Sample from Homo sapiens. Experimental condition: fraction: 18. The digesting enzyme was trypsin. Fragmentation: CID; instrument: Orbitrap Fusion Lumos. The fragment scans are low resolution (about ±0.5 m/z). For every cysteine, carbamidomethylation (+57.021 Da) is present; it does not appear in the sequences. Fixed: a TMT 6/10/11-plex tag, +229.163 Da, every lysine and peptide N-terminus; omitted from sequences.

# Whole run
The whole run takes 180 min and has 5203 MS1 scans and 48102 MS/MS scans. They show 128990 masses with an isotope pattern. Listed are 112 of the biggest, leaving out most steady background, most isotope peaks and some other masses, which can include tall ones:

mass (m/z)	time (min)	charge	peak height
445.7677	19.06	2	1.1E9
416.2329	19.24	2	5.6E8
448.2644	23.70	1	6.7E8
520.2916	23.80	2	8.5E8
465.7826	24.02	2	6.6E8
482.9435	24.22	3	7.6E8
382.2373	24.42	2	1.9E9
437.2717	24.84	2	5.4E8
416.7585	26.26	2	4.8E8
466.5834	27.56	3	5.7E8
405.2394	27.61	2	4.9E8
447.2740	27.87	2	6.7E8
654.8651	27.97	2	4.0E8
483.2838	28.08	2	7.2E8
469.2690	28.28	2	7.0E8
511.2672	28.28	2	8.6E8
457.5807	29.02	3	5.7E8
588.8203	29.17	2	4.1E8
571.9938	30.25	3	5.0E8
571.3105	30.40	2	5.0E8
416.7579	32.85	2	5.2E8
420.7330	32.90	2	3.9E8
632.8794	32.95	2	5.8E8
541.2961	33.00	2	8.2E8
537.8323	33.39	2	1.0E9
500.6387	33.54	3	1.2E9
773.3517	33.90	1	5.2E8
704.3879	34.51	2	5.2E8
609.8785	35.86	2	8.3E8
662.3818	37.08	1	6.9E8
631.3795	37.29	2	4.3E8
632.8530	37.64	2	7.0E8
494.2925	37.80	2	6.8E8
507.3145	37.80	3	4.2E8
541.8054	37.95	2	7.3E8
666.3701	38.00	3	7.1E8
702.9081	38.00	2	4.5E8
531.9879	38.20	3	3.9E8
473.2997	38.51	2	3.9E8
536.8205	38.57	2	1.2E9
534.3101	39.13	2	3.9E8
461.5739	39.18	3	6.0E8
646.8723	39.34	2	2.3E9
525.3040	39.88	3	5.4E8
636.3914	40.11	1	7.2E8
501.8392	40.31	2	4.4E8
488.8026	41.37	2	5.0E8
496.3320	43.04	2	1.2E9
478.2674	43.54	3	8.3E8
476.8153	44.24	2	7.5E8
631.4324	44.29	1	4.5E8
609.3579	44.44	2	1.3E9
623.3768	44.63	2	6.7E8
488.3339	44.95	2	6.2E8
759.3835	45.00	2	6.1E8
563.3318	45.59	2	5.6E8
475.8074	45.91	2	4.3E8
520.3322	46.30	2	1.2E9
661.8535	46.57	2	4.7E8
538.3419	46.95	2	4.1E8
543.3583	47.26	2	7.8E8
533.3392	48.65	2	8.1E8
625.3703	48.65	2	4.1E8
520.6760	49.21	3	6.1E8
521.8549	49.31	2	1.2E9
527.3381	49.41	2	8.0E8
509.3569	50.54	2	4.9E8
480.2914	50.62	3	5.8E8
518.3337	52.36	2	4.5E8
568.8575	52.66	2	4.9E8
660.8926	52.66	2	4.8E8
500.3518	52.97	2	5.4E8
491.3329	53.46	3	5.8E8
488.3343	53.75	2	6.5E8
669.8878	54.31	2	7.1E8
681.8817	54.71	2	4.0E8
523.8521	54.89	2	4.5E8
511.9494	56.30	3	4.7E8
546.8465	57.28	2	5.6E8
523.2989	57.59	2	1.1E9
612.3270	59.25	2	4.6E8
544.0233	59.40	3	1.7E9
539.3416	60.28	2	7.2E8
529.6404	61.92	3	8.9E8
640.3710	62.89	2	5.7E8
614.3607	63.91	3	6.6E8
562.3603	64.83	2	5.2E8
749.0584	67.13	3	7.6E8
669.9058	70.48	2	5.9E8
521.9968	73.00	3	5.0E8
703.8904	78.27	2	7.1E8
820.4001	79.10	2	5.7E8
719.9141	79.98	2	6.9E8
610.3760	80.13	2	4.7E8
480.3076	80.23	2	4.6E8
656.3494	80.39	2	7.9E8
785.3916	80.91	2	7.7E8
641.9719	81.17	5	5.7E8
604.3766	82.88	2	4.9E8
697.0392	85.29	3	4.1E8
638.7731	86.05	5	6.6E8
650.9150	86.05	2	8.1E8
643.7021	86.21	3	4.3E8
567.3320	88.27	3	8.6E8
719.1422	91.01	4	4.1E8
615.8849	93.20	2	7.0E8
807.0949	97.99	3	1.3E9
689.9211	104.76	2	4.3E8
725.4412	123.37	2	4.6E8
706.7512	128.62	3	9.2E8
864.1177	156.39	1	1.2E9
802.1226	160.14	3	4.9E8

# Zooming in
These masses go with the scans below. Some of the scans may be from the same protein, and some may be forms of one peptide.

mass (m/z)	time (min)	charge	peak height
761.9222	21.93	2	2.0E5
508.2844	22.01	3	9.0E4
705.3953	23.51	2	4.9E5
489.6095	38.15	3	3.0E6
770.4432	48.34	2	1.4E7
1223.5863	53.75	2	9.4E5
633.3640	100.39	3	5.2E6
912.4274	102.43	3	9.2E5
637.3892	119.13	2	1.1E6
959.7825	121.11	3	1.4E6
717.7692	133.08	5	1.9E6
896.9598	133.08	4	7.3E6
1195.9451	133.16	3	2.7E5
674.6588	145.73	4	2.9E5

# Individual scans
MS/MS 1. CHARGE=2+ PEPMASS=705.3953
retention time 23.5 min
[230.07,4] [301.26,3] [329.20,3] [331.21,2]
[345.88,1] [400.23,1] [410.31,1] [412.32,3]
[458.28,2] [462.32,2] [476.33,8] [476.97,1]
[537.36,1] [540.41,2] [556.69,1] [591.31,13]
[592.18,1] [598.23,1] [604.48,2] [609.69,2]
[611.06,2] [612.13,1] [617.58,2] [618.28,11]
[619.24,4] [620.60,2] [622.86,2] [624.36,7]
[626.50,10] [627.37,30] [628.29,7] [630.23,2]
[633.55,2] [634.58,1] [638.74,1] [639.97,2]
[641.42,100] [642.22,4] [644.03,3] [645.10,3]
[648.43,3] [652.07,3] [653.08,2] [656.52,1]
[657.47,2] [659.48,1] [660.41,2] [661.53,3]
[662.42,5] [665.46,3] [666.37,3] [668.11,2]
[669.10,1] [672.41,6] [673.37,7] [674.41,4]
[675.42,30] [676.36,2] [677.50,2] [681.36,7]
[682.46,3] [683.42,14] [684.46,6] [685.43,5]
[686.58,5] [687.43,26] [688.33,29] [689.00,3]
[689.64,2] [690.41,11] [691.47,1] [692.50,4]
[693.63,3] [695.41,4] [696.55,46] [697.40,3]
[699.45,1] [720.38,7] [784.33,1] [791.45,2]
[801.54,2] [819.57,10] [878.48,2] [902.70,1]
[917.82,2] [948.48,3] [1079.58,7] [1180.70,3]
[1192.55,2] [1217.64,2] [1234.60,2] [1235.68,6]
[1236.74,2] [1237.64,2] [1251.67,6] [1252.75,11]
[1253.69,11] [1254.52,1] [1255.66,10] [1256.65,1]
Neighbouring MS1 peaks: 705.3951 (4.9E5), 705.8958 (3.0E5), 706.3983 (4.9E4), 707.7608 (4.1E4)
What it could be: {"TMEEASKR": 0.99}
Assigned peaks:
591.31  b3
592.18  b3 13C
618.28  b7^2+
672.41  y4-H2O
673.37  y4-NH3
674.41  y4-NH3 13C
690.41  y4
691.47  y4 13C
696.55  prec-H2O^2+
720.38  b4
819.57  y5
948.48  y6
1079.58  y7
1235.68  b7
1236.74  b7 13C

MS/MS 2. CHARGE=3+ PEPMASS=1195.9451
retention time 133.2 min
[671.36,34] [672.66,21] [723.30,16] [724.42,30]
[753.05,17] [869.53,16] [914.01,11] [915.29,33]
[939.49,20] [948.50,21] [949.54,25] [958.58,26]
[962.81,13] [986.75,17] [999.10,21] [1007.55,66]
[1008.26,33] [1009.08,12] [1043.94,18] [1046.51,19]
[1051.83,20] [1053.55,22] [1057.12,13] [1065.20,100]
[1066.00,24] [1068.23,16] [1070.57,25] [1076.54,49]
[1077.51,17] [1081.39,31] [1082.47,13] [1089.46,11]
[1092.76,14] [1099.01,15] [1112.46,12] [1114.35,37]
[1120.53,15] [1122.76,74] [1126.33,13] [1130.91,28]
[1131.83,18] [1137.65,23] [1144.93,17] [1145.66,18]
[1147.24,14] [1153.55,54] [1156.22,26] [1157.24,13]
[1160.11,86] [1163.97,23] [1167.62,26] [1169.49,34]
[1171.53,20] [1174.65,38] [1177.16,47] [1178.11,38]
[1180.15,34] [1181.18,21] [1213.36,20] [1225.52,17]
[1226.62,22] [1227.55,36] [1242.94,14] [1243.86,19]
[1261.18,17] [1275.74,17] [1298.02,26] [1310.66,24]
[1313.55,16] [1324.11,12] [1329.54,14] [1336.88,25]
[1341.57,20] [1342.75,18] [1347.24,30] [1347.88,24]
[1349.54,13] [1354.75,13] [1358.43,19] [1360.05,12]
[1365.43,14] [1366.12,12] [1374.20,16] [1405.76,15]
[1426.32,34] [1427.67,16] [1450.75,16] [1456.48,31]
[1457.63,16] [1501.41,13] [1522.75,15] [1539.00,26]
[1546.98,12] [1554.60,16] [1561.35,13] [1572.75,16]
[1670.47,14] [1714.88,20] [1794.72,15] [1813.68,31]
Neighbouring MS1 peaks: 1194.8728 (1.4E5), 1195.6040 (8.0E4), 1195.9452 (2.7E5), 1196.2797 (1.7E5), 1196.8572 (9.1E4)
What it could be: {"DLEFTIYDDDDVSPFLEGLEERPQRK via the M+1 peak": 0.75}
Assigned peaks:
671.36  y9^2+ or b9^2+
948.50  b6
1007.55  y15^2+
1065.20  y16^2+
1122.76  y17^2+ or b17^2+
1171.53  y7
1180.15  y18^2+
1226.62  b8
1336.88  b21^2+
1341.57  b9
1342.75  b9 13C
1426.32  y22^2+
1456.48  b10
1457.63  b10 13C

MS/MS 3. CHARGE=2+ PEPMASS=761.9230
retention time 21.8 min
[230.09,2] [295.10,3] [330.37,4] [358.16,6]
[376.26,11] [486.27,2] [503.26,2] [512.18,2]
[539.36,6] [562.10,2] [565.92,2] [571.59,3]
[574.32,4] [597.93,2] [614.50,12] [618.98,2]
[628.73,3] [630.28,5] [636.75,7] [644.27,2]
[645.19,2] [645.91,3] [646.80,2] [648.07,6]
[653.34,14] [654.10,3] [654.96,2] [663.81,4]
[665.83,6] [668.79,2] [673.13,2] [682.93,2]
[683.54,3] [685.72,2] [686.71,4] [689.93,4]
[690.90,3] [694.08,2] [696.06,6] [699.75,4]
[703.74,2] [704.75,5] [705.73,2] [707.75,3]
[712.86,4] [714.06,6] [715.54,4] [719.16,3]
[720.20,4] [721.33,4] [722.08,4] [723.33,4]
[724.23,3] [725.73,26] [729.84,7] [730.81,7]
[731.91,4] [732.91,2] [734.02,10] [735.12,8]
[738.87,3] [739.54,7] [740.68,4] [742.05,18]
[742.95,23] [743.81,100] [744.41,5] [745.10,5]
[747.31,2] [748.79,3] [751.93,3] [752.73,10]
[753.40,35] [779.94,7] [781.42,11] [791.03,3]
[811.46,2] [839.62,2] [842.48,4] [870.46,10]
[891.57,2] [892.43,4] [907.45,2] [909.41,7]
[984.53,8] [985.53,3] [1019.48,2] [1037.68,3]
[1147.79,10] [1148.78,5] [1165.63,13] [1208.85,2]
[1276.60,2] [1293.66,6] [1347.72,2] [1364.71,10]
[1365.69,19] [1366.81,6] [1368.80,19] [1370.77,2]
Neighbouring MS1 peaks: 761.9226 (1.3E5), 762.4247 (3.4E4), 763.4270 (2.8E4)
What it could be: {"QQQQQNYK": 0.99}
Assigned peaks:
376.26  y1
486.27  b2
539.36  y2
614.50  b3
653.34  y3
753.40  prec-H2O^2+
781.42  y4
842.48  a5
870.46  b5
892.43  y5-NH3
909.41  y5
984.53  b6
985.53  b6 13C
1037.68  y6
1165.63  y7

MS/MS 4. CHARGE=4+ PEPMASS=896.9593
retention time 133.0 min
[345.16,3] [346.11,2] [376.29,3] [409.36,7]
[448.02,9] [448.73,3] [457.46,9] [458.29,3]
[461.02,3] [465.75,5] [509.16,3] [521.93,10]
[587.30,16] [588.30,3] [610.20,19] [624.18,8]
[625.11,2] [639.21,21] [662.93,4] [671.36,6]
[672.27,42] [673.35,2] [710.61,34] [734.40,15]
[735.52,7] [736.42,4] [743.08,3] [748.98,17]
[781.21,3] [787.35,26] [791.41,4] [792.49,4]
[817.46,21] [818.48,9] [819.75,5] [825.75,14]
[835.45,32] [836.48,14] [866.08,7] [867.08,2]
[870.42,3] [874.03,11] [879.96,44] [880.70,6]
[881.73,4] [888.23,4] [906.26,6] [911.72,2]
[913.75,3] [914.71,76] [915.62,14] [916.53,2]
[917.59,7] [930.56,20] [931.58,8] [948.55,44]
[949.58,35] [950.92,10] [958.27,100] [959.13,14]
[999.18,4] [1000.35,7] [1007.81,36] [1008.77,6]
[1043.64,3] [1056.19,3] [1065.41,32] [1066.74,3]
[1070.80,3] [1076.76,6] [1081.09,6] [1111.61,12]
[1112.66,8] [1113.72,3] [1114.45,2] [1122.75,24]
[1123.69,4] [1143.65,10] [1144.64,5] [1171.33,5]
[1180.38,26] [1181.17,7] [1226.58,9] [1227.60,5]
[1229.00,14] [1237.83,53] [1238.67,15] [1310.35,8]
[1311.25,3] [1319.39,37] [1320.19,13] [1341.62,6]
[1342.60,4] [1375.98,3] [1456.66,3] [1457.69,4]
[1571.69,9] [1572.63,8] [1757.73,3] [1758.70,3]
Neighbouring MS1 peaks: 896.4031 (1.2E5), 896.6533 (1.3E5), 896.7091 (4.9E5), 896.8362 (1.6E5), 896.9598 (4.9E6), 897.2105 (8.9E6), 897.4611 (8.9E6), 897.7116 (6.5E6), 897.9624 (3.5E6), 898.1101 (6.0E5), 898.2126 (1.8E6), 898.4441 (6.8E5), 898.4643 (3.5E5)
What it could be: {"DLEFTIYDDDDVSPFLEGLEERPQRK": 0.99}
Assigned peaks:
345.16  b1
376.29  y1
457.46  y5^2+
521.93  y6^2+
587.30  b3
588.30  b3 13C
610.20  y13^3+
639.21  y14^3+
672.27  y15^3+
710.61  y16^3+
734.40  b4
735.52  b4 13C
748.98  y17^3+
787.35  y18^3+
817.46  b5-H2O
818.48  b5-H2O 13C
825.75  y19^3+
835.45  b5
836.48  b5 13C
866.08  y12^2+
913.75  y5
914.71  y13^2+
930.56  b6-H2O
931.58  b6-H2O 13C
948.55  b6
958.27  y14^2+
1007.81  y15^2+
1065.41  y16^2+
1111.61  b7
1112.66  b7 13C
1122.75  y17^2+ or b17^2+
1180.38  y18^2+
1226.58  b8
1227.60  b8 13C
1237.83  y19^2+
1319.39  y20^2+
1341.62  b9
1342.60  b9 13C
1375.98  y21^2+
1456.66  b10
1571.69  b11
1572.63  b11 13C
1757.73  b13
1758.70  b13 13C

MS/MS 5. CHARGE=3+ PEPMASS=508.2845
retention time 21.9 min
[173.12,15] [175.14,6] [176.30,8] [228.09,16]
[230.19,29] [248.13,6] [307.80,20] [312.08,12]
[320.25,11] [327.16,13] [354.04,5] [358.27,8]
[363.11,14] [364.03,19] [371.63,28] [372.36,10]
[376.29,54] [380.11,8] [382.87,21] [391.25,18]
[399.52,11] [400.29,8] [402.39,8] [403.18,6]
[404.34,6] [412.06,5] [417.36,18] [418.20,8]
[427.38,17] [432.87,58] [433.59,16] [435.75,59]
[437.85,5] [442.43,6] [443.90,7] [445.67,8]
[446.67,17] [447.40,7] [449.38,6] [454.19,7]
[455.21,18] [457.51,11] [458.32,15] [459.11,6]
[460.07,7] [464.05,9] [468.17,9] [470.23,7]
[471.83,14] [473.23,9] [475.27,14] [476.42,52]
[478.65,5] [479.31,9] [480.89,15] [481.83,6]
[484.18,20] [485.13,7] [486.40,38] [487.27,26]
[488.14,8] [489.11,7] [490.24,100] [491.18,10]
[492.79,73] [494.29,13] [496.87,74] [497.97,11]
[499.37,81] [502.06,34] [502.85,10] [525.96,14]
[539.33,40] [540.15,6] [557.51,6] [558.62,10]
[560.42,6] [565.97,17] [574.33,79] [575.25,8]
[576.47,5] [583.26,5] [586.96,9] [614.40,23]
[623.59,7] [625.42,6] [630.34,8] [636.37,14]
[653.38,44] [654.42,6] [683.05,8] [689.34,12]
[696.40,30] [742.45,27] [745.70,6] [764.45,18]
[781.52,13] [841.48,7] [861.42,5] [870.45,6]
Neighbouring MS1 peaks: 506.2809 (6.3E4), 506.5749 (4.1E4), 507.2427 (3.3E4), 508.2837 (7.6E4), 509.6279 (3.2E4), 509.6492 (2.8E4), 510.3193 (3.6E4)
The same neutral mass as scan 3, at another charge and at about the same time. Shared peaks include that scan's b2, b3, b5, y1, y2, y3 and y4.
What it could be: {"QQQQQNYK": 0.99}
Assigned peaks:
358.27  b1
376.29  y1
391.25  y4^2+
435.75  b5^2+
455.21  y5^2+
458.32  a2
486.40  b2
492.79  b6^2+
539.33  y2
540.15  y2 13C
574.33  b7^2+
583.26  y7^2+
614.40  b3
636.37  y3-NH3
653.38  y3
654.42  y3 13C
742.45  b4
781.52  y4
870.45  b5

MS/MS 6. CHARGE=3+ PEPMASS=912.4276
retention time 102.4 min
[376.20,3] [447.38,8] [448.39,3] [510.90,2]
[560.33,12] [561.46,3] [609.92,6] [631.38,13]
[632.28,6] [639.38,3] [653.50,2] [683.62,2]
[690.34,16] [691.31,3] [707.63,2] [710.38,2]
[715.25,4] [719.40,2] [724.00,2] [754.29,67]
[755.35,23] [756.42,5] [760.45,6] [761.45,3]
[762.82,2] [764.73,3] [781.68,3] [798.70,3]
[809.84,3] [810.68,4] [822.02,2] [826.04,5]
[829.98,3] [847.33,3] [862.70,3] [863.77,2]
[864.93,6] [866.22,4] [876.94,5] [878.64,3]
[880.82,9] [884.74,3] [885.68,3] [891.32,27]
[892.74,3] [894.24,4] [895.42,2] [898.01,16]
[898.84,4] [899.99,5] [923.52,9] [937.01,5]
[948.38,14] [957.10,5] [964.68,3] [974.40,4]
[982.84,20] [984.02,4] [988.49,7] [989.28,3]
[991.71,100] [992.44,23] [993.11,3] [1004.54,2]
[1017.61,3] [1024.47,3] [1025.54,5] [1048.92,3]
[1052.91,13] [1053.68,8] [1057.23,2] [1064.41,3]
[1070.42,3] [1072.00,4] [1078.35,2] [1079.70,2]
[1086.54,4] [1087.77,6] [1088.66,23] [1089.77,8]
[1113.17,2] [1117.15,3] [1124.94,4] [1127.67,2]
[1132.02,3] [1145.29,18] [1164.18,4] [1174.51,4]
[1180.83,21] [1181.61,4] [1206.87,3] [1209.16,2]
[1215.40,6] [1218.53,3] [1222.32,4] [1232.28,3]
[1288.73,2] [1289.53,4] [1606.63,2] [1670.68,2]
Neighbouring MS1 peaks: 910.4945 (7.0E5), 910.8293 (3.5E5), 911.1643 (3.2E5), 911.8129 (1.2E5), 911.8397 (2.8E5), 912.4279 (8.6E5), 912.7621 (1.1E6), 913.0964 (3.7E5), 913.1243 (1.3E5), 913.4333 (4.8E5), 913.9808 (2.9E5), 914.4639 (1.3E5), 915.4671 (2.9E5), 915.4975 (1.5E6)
What it could be: {"DM[+15.9949]FDPHGWSEDSYYEALAK": 0.99}
Assigned peaks:
376.20  y1
447.38  y2
448.39  y2 13C
560.33  y3
561.46  y3 13C
631.38  y4
632.28  y4 13C
639.38  b3
754.29  b4
755.35  b4 13C
760.45  y5
761.45  y5 13C
898.01  b13-H2O^2+
923.52  y6
982.84  y15-H2O^2+ or y15-NH3^2+
991.71  y15^2+
1048.92  y16^2+
1052.91  b15^2+
1086.54  y7
1088.66  b16^2+
1145.29  b17^2+
1180.83  b18^2+
1288.73  y9

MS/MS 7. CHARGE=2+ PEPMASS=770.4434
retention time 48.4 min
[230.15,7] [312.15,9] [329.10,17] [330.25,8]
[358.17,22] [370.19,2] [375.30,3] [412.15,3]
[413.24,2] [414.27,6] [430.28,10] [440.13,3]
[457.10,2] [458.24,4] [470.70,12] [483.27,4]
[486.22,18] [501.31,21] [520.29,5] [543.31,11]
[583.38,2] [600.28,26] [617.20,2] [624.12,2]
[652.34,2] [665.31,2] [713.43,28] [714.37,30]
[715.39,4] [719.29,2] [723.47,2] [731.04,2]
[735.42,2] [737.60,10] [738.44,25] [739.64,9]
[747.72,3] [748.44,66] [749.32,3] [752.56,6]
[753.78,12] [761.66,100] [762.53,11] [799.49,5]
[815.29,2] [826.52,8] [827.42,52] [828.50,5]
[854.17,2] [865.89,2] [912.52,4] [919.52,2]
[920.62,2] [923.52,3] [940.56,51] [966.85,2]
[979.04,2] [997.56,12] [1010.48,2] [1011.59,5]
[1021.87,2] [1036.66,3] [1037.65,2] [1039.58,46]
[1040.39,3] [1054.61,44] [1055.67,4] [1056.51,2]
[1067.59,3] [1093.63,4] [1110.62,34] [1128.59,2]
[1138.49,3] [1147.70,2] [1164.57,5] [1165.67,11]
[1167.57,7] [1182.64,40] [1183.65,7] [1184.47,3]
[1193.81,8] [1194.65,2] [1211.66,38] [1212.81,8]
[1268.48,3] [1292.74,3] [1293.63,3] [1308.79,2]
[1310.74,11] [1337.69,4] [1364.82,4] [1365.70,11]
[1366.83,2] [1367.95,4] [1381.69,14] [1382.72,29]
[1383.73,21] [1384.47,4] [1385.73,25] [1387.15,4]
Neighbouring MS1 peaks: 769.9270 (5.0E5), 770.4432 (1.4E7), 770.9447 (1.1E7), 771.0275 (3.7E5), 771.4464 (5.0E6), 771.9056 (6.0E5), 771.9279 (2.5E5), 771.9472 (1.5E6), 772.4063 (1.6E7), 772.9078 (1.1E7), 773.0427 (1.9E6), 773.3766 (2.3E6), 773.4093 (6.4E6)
What it could be: {"QQGGNIIVATPGR": 0.99}
Assigned peaks:
312.15  y3-NH3
329.10  y3
358.17  b1
412.15  y4-H2O
430.28  y4
458.24  a2
470.70  y9^2+
483.27  y5-H2O
486.22  b2
501.31  y5
543.31  b3
600.28  b4 or y6
713.43  y7
714.37  b5
715.39  b5 13C
761.66  prec-H2O^2+
826.52  y8
827.42  b6
828.50  b6 13C
912.52  a7
940.56  y9
997.56  y10
1011.59  a8
1036.66  y11-H2O
1039.58  b8
1040.39  b8 13C
1054.61  y11
1055.67  y11 13C
1093.63  b9-NH3
1110.62  b9
1164.57  y12-H2O
1165.67  y12-NH3
1182.64  y12
1211.66  b10
1212.81  b10 13C
1308.79  b11
1365.70  b12
1366.83  b12 13C

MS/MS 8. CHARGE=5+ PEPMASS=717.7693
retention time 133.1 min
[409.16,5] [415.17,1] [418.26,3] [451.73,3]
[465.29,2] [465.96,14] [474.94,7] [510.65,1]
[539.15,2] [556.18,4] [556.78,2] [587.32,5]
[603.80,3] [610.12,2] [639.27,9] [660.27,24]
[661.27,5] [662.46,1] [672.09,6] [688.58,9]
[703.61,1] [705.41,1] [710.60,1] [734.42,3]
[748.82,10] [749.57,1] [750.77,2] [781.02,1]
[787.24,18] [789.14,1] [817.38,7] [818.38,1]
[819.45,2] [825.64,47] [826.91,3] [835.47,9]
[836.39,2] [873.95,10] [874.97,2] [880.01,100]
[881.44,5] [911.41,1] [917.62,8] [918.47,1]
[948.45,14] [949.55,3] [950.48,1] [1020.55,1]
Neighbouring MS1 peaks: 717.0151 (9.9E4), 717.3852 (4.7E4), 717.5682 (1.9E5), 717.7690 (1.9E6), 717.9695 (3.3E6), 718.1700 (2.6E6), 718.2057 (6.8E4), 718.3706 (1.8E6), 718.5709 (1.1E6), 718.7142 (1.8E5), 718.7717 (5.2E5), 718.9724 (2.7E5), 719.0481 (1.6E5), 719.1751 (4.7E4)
The same neutral mass as scan 4, in a different charge state and at about the same time. The peaks in common include scan 4's b3, b4, b5, b6, y14^3+, y17^3+, y18^3+ and y19^3+.
What it could be: {"DLEFTIYDDDDVSPFLEGLEERPQRK": 0.90}
Assigned peaks:
587.32  b3
639.27  y14^3+
660.27  y3
661.27  y3 13C
734.42  b4
748.82  y17^3+
787.24  y18^3+
817.38  b5-H2O
818.38  b5-H2O 13C
825.64  y19^3+
835.47  b5
836.39  b5 13C
948.45  b6
949.55  b6 13C

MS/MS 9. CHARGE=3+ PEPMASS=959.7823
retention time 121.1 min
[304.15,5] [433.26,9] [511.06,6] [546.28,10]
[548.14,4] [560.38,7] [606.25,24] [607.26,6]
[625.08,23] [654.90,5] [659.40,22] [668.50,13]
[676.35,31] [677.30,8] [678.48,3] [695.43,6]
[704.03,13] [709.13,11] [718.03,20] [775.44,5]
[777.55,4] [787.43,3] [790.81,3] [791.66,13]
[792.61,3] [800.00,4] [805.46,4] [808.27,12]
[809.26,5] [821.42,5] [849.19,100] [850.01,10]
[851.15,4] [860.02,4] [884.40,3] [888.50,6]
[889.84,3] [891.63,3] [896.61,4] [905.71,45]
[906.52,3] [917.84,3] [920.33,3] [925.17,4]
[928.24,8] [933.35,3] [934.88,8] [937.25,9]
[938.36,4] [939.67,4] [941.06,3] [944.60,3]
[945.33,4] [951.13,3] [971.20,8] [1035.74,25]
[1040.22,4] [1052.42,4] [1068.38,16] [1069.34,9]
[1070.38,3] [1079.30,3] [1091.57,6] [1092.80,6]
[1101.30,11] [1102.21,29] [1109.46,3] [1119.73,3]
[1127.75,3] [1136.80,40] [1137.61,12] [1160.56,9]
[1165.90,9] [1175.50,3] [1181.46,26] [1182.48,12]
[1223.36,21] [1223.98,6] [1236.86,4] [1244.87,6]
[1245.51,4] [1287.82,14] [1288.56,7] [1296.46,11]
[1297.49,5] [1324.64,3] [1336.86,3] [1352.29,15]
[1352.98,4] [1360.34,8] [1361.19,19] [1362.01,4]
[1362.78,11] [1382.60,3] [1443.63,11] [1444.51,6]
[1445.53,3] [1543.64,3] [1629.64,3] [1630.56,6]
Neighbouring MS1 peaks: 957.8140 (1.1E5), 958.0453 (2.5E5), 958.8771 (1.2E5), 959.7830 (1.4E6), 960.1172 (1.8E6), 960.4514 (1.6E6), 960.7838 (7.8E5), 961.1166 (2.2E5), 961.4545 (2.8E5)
What it could be: {"CTDKGVESVFDIMEMEDEER": 0.99}
Assigned peaks:
304.15  y2
433.26  y3
548.14  y4
560.38  b6^2+
606.25  b3
607.26  b3 13C
625.08  b7^2+
668.50  b8^2+
718.03  b9^2+
791.66  b10^2+
808.27  y6
809.26  y6 13C
849.19  b11^2+
905.71  b12^2+
937.25  y7
938.36  y7 13C
971.20  b13^2+
1035.74  b14^2+
1068.38  y8
1069.34  y8 13C
1101.30  b15^2+
1119.73  b6
1136.80  y17^2+
1165.90  b16^2+
1181.46  y9
1182.48  y9 13C
1223.36  b17^2+
1287.82  b18^2+
1296.46  y10
1297.49  y10 13C
1352.29  b19^2+
1443.63  y11
1444.51  y11 13C
1629.64  y13

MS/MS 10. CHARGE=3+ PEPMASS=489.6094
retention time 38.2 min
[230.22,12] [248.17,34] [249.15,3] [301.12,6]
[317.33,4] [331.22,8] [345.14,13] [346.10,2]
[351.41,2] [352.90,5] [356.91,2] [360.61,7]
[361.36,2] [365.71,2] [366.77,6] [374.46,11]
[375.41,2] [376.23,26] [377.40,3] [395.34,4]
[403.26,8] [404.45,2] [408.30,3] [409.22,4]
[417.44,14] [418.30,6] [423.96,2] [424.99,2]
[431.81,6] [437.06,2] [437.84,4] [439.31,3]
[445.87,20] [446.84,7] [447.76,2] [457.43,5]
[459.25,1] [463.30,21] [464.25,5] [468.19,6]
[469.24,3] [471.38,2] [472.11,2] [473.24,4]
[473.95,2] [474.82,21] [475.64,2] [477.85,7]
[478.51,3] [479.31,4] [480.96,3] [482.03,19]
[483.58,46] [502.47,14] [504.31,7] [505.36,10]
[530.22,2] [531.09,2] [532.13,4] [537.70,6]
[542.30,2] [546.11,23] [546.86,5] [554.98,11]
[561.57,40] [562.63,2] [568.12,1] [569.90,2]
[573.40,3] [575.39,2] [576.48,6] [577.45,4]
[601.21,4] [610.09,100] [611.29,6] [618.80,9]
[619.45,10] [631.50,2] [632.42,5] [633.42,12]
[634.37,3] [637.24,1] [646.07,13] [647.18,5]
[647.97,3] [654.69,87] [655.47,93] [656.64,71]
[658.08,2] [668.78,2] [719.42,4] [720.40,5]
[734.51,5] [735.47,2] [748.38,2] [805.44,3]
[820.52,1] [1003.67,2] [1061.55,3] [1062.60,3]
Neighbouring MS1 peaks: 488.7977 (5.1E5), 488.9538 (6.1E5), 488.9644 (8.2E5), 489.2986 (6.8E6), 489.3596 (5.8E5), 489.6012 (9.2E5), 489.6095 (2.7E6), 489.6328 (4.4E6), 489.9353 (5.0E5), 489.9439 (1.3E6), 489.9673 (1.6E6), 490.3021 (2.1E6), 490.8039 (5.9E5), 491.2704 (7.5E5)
What it could be: {"SSTLTEDGAK": 0.90}
Assigned peaks:
317.33  b1
376.23  y1 or a2
482.03  y7^2+
483.58  prec-H2O^3+
504.31  y3
505.36  b3
546.11  b9^2+
619.45  y4
719.42  b5
748.38  y5

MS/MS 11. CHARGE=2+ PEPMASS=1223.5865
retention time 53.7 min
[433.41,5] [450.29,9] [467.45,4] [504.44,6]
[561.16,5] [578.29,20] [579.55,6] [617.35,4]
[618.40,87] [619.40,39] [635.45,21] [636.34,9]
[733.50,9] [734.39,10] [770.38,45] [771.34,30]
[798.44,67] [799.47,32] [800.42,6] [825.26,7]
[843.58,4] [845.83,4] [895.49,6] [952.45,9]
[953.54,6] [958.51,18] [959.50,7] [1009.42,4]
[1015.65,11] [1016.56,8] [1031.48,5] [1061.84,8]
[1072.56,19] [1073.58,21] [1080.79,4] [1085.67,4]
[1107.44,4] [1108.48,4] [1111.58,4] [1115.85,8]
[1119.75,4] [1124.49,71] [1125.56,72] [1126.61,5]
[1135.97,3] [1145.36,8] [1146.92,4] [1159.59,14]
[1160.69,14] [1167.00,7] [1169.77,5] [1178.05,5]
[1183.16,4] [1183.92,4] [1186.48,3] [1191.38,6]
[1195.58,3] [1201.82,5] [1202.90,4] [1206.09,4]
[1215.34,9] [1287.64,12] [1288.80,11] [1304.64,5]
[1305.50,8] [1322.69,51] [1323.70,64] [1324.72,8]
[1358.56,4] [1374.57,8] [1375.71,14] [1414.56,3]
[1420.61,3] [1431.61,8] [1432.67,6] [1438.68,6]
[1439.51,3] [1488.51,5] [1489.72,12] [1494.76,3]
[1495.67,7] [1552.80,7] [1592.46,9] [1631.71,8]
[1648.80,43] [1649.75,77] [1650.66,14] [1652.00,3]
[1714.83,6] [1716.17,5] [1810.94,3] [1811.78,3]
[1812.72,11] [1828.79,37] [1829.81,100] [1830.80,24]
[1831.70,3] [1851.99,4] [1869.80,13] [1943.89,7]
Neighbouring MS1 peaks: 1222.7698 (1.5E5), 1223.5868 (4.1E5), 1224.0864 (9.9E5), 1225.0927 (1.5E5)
What it could be: {"GYQGYPGGDYSGGPQDGGAGK": 0.99}
Assigned peaks:
433.41  y2
450.29  b2
504.44  y3
578.29  b3
617.35  b4-H2O
618.40  y5
619.40  y5 13C
635.45  b4
636.34  b4 13C
733.50  y6
770.38  a5
798.44  b5
799.47  b5 13C
895.49  b6
952.45  b7
953.54  b7 13C
958.51  y8
959.50  y8 13C
1009.42  b8
1015.65  y9
1016.56  y9 13C
1072.56  y10
1107.44  b9-NH3
1124.49  b9
1159.59  y11
1215.34  prec-NH3^2+
1287.64  b10
1288.80  b10 13C
1304.64  y12-H2O
1322.69  y12
1374.57  b11
1414.56  b12-NH3
1420.61  y13-NH3
1431.61  b12
1432.67  b12 13C
1494.76  y14
1631.71  y16-NH3
1648.80  y16
1828.79  b16

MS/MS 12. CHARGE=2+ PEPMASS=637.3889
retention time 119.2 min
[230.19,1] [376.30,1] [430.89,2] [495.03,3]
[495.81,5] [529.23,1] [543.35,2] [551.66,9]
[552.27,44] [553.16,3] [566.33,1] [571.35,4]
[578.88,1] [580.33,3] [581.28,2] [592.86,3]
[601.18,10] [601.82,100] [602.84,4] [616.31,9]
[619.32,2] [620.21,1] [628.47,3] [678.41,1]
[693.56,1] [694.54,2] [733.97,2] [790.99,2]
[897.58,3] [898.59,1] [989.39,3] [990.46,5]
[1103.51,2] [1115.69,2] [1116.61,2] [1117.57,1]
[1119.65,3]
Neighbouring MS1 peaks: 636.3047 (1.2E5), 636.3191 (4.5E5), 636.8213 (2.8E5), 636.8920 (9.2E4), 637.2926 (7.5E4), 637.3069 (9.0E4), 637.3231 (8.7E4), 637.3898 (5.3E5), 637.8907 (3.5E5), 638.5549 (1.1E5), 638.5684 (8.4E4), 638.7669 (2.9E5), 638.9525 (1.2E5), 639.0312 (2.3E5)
What it could be: {"FGFIGFK": 0.90}
Assigned peaks:
376.30  y1
580.33  y3
628.47  prec-H2O^2+
897.58  y6

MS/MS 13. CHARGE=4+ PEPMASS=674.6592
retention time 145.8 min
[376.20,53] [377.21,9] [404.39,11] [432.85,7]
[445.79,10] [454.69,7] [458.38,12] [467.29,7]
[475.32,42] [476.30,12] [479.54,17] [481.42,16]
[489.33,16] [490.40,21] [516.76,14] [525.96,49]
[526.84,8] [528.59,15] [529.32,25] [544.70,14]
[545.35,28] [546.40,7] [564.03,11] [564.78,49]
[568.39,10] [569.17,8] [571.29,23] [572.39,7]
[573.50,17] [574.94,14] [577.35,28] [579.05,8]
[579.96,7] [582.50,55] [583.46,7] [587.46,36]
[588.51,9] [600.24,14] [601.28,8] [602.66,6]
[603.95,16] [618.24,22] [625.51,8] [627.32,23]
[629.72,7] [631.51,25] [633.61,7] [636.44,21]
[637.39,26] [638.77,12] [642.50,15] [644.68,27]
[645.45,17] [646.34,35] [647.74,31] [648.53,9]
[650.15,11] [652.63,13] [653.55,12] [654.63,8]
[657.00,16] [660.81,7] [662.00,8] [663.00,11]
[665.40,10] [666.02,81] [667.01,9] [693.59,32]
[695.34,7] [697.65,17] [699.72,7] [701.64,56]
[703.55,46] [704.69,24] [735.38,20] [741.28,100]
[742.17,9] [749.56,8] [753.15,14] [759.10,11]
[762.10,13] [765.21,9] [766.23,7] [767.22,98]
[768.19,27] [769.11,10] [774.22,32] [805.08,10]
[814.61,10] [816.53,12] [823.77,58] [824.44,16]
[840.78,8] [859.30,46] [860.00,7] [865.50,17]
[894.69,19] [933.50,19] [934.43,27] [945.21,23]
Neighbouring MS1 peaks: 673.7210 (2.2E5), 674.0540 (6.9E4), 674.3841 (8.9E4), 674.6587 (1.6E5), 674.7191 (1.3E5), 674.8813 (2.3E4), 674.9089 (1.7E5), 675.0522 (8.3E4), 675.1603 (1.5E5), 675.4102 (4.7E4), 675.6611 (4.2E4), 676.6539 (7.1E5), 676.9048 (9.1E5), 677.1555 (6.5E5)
What it could be: {"LDLVHTAALMLDKNNLVK": 0.99}
Assigned peaks:
376.20  y1
377.21  y1 13C
475.32  y2
476.30  y2 13C
525.96  b8^2+
571.29  b3
572.39  b3 13C
582.50  b9^2+
587.46  y6^2+
647.74  b10^2+
701.64  y8^2+
741.28  b16^3+
762.10  b12^2+
767.22  y9^2+
774.22  b17^3+
816.53  y5
823.77  y10^2+
859.30  y11^2+
894.69  y12^2+
945.21  y13^2+

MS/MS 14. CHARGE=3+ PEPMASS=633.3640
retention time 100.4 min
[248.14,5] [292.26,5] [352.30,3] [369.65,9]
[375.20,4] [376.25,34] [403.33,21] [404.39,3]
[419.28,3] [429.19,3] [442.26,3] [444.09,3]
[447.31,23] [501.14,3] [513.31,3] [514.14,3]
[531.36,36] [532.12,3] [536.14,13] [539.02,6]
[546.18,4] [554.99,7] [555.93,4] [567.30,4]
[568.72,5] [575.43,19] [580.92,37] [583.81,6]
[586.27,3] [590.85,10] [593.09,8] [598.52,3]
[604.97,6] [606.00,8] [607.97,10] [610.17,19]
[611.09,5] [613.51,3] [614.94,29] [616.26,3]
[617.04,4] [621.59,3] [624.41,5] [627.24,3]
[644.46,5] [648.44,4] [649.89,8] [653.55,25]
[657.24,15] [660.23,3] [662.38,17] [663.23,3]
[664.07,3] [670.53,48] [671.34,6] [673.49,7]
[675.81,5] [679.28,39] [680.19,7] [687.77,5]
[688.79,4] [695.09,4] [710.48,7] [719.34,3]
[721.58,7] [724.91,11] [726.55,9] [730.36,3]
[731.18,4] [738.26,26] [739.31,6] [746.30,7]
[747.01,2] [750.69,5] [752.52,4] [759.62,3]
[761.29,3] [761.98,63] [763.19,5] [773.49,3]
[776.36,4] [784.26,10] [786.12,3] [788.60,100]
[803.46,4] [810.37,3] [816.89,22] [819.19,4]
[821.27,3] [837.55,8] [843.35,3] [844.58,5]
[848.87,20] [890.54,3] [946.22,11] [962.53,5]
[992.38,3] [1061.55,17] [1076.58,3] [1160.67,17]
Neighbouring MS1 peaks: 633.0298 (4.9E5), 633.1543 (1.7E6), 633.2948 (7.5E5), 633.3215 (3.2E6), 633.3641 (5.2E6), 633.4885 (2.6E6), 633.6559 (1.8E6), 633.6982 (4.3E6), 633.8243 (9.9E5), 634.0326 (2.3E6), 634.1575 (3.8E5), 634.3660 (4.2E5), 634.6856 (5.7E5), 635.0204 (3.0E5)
What it could be: {"M[+15.9949]M[+15.9949]LTVRRMELK": 0.90}
Assigned peaks:
369.65  b4^2+
376.25  y1
531.36  y6^2+
575.43  b7^2+
580.92  y7^2+
738.26  b4
739.31  b4 13C
1061.55  y6
1160.67  y7

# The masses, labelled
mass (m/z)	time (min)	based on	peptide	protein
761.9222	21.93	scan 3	QQQQQNYK	ARID1A
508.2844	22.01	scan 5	QQQQQNYK	ARID1A
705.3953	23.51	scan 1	TMEEASKR	NMT1
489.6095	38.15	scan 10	SSTLTEDGAK	ARID1A
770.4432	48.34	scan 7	QQGGNIIVATPGR	DDX55
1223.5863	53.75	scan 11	GYQGYPGGDYSGGPQDGGAGK	ARID1A
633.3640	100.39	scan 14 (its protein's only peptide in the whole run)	M[+15.9949]M[+15.9949]LTVRRMELK	PDHA2 (rests on one peptide)
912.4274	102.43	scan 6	DM[+15.9949]FDPHGWSEDSYYEALAK	SAP30BP
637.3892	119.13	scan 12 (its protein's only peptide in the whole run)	FGFIGFK	RBM19 (rests on one peptide)
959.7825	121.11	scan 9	CTDKGVESVFDIMEMEDEER	SNRNP200
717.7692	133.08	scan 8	DLEFTIYDDDDVSPFLEGLEERPQRK	PSMA1
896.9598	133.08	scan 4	DLEFTIYDDDDVSPFLEGLEERPQRK	PSMA1
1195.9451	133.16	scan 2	DLEFTIYDDDDVSPFLEGLEERPQRK via the M+1 peak (uncertain)	PSMA1, if the peptide is right
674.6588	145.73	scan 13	LDLVHTAALMLDKNNLVK	SNRNP200

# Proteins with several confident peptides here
- Scans 3, 5, 10 and 11: 3 peptides of AT-rich interactive domain-containing protein 1A (ARID1A, O14497). These scans cover residues 307-327, 1363-1370 and 1919-1928 of its 2285 residues.
- Scans 9 and 13: 2 peptides of U5 small nuclear ribonucleoprotein 200 kDa helicase (SNRNP200, O75643). These scans cover residues 954-971 and 1974-1993 of its 2136 residues.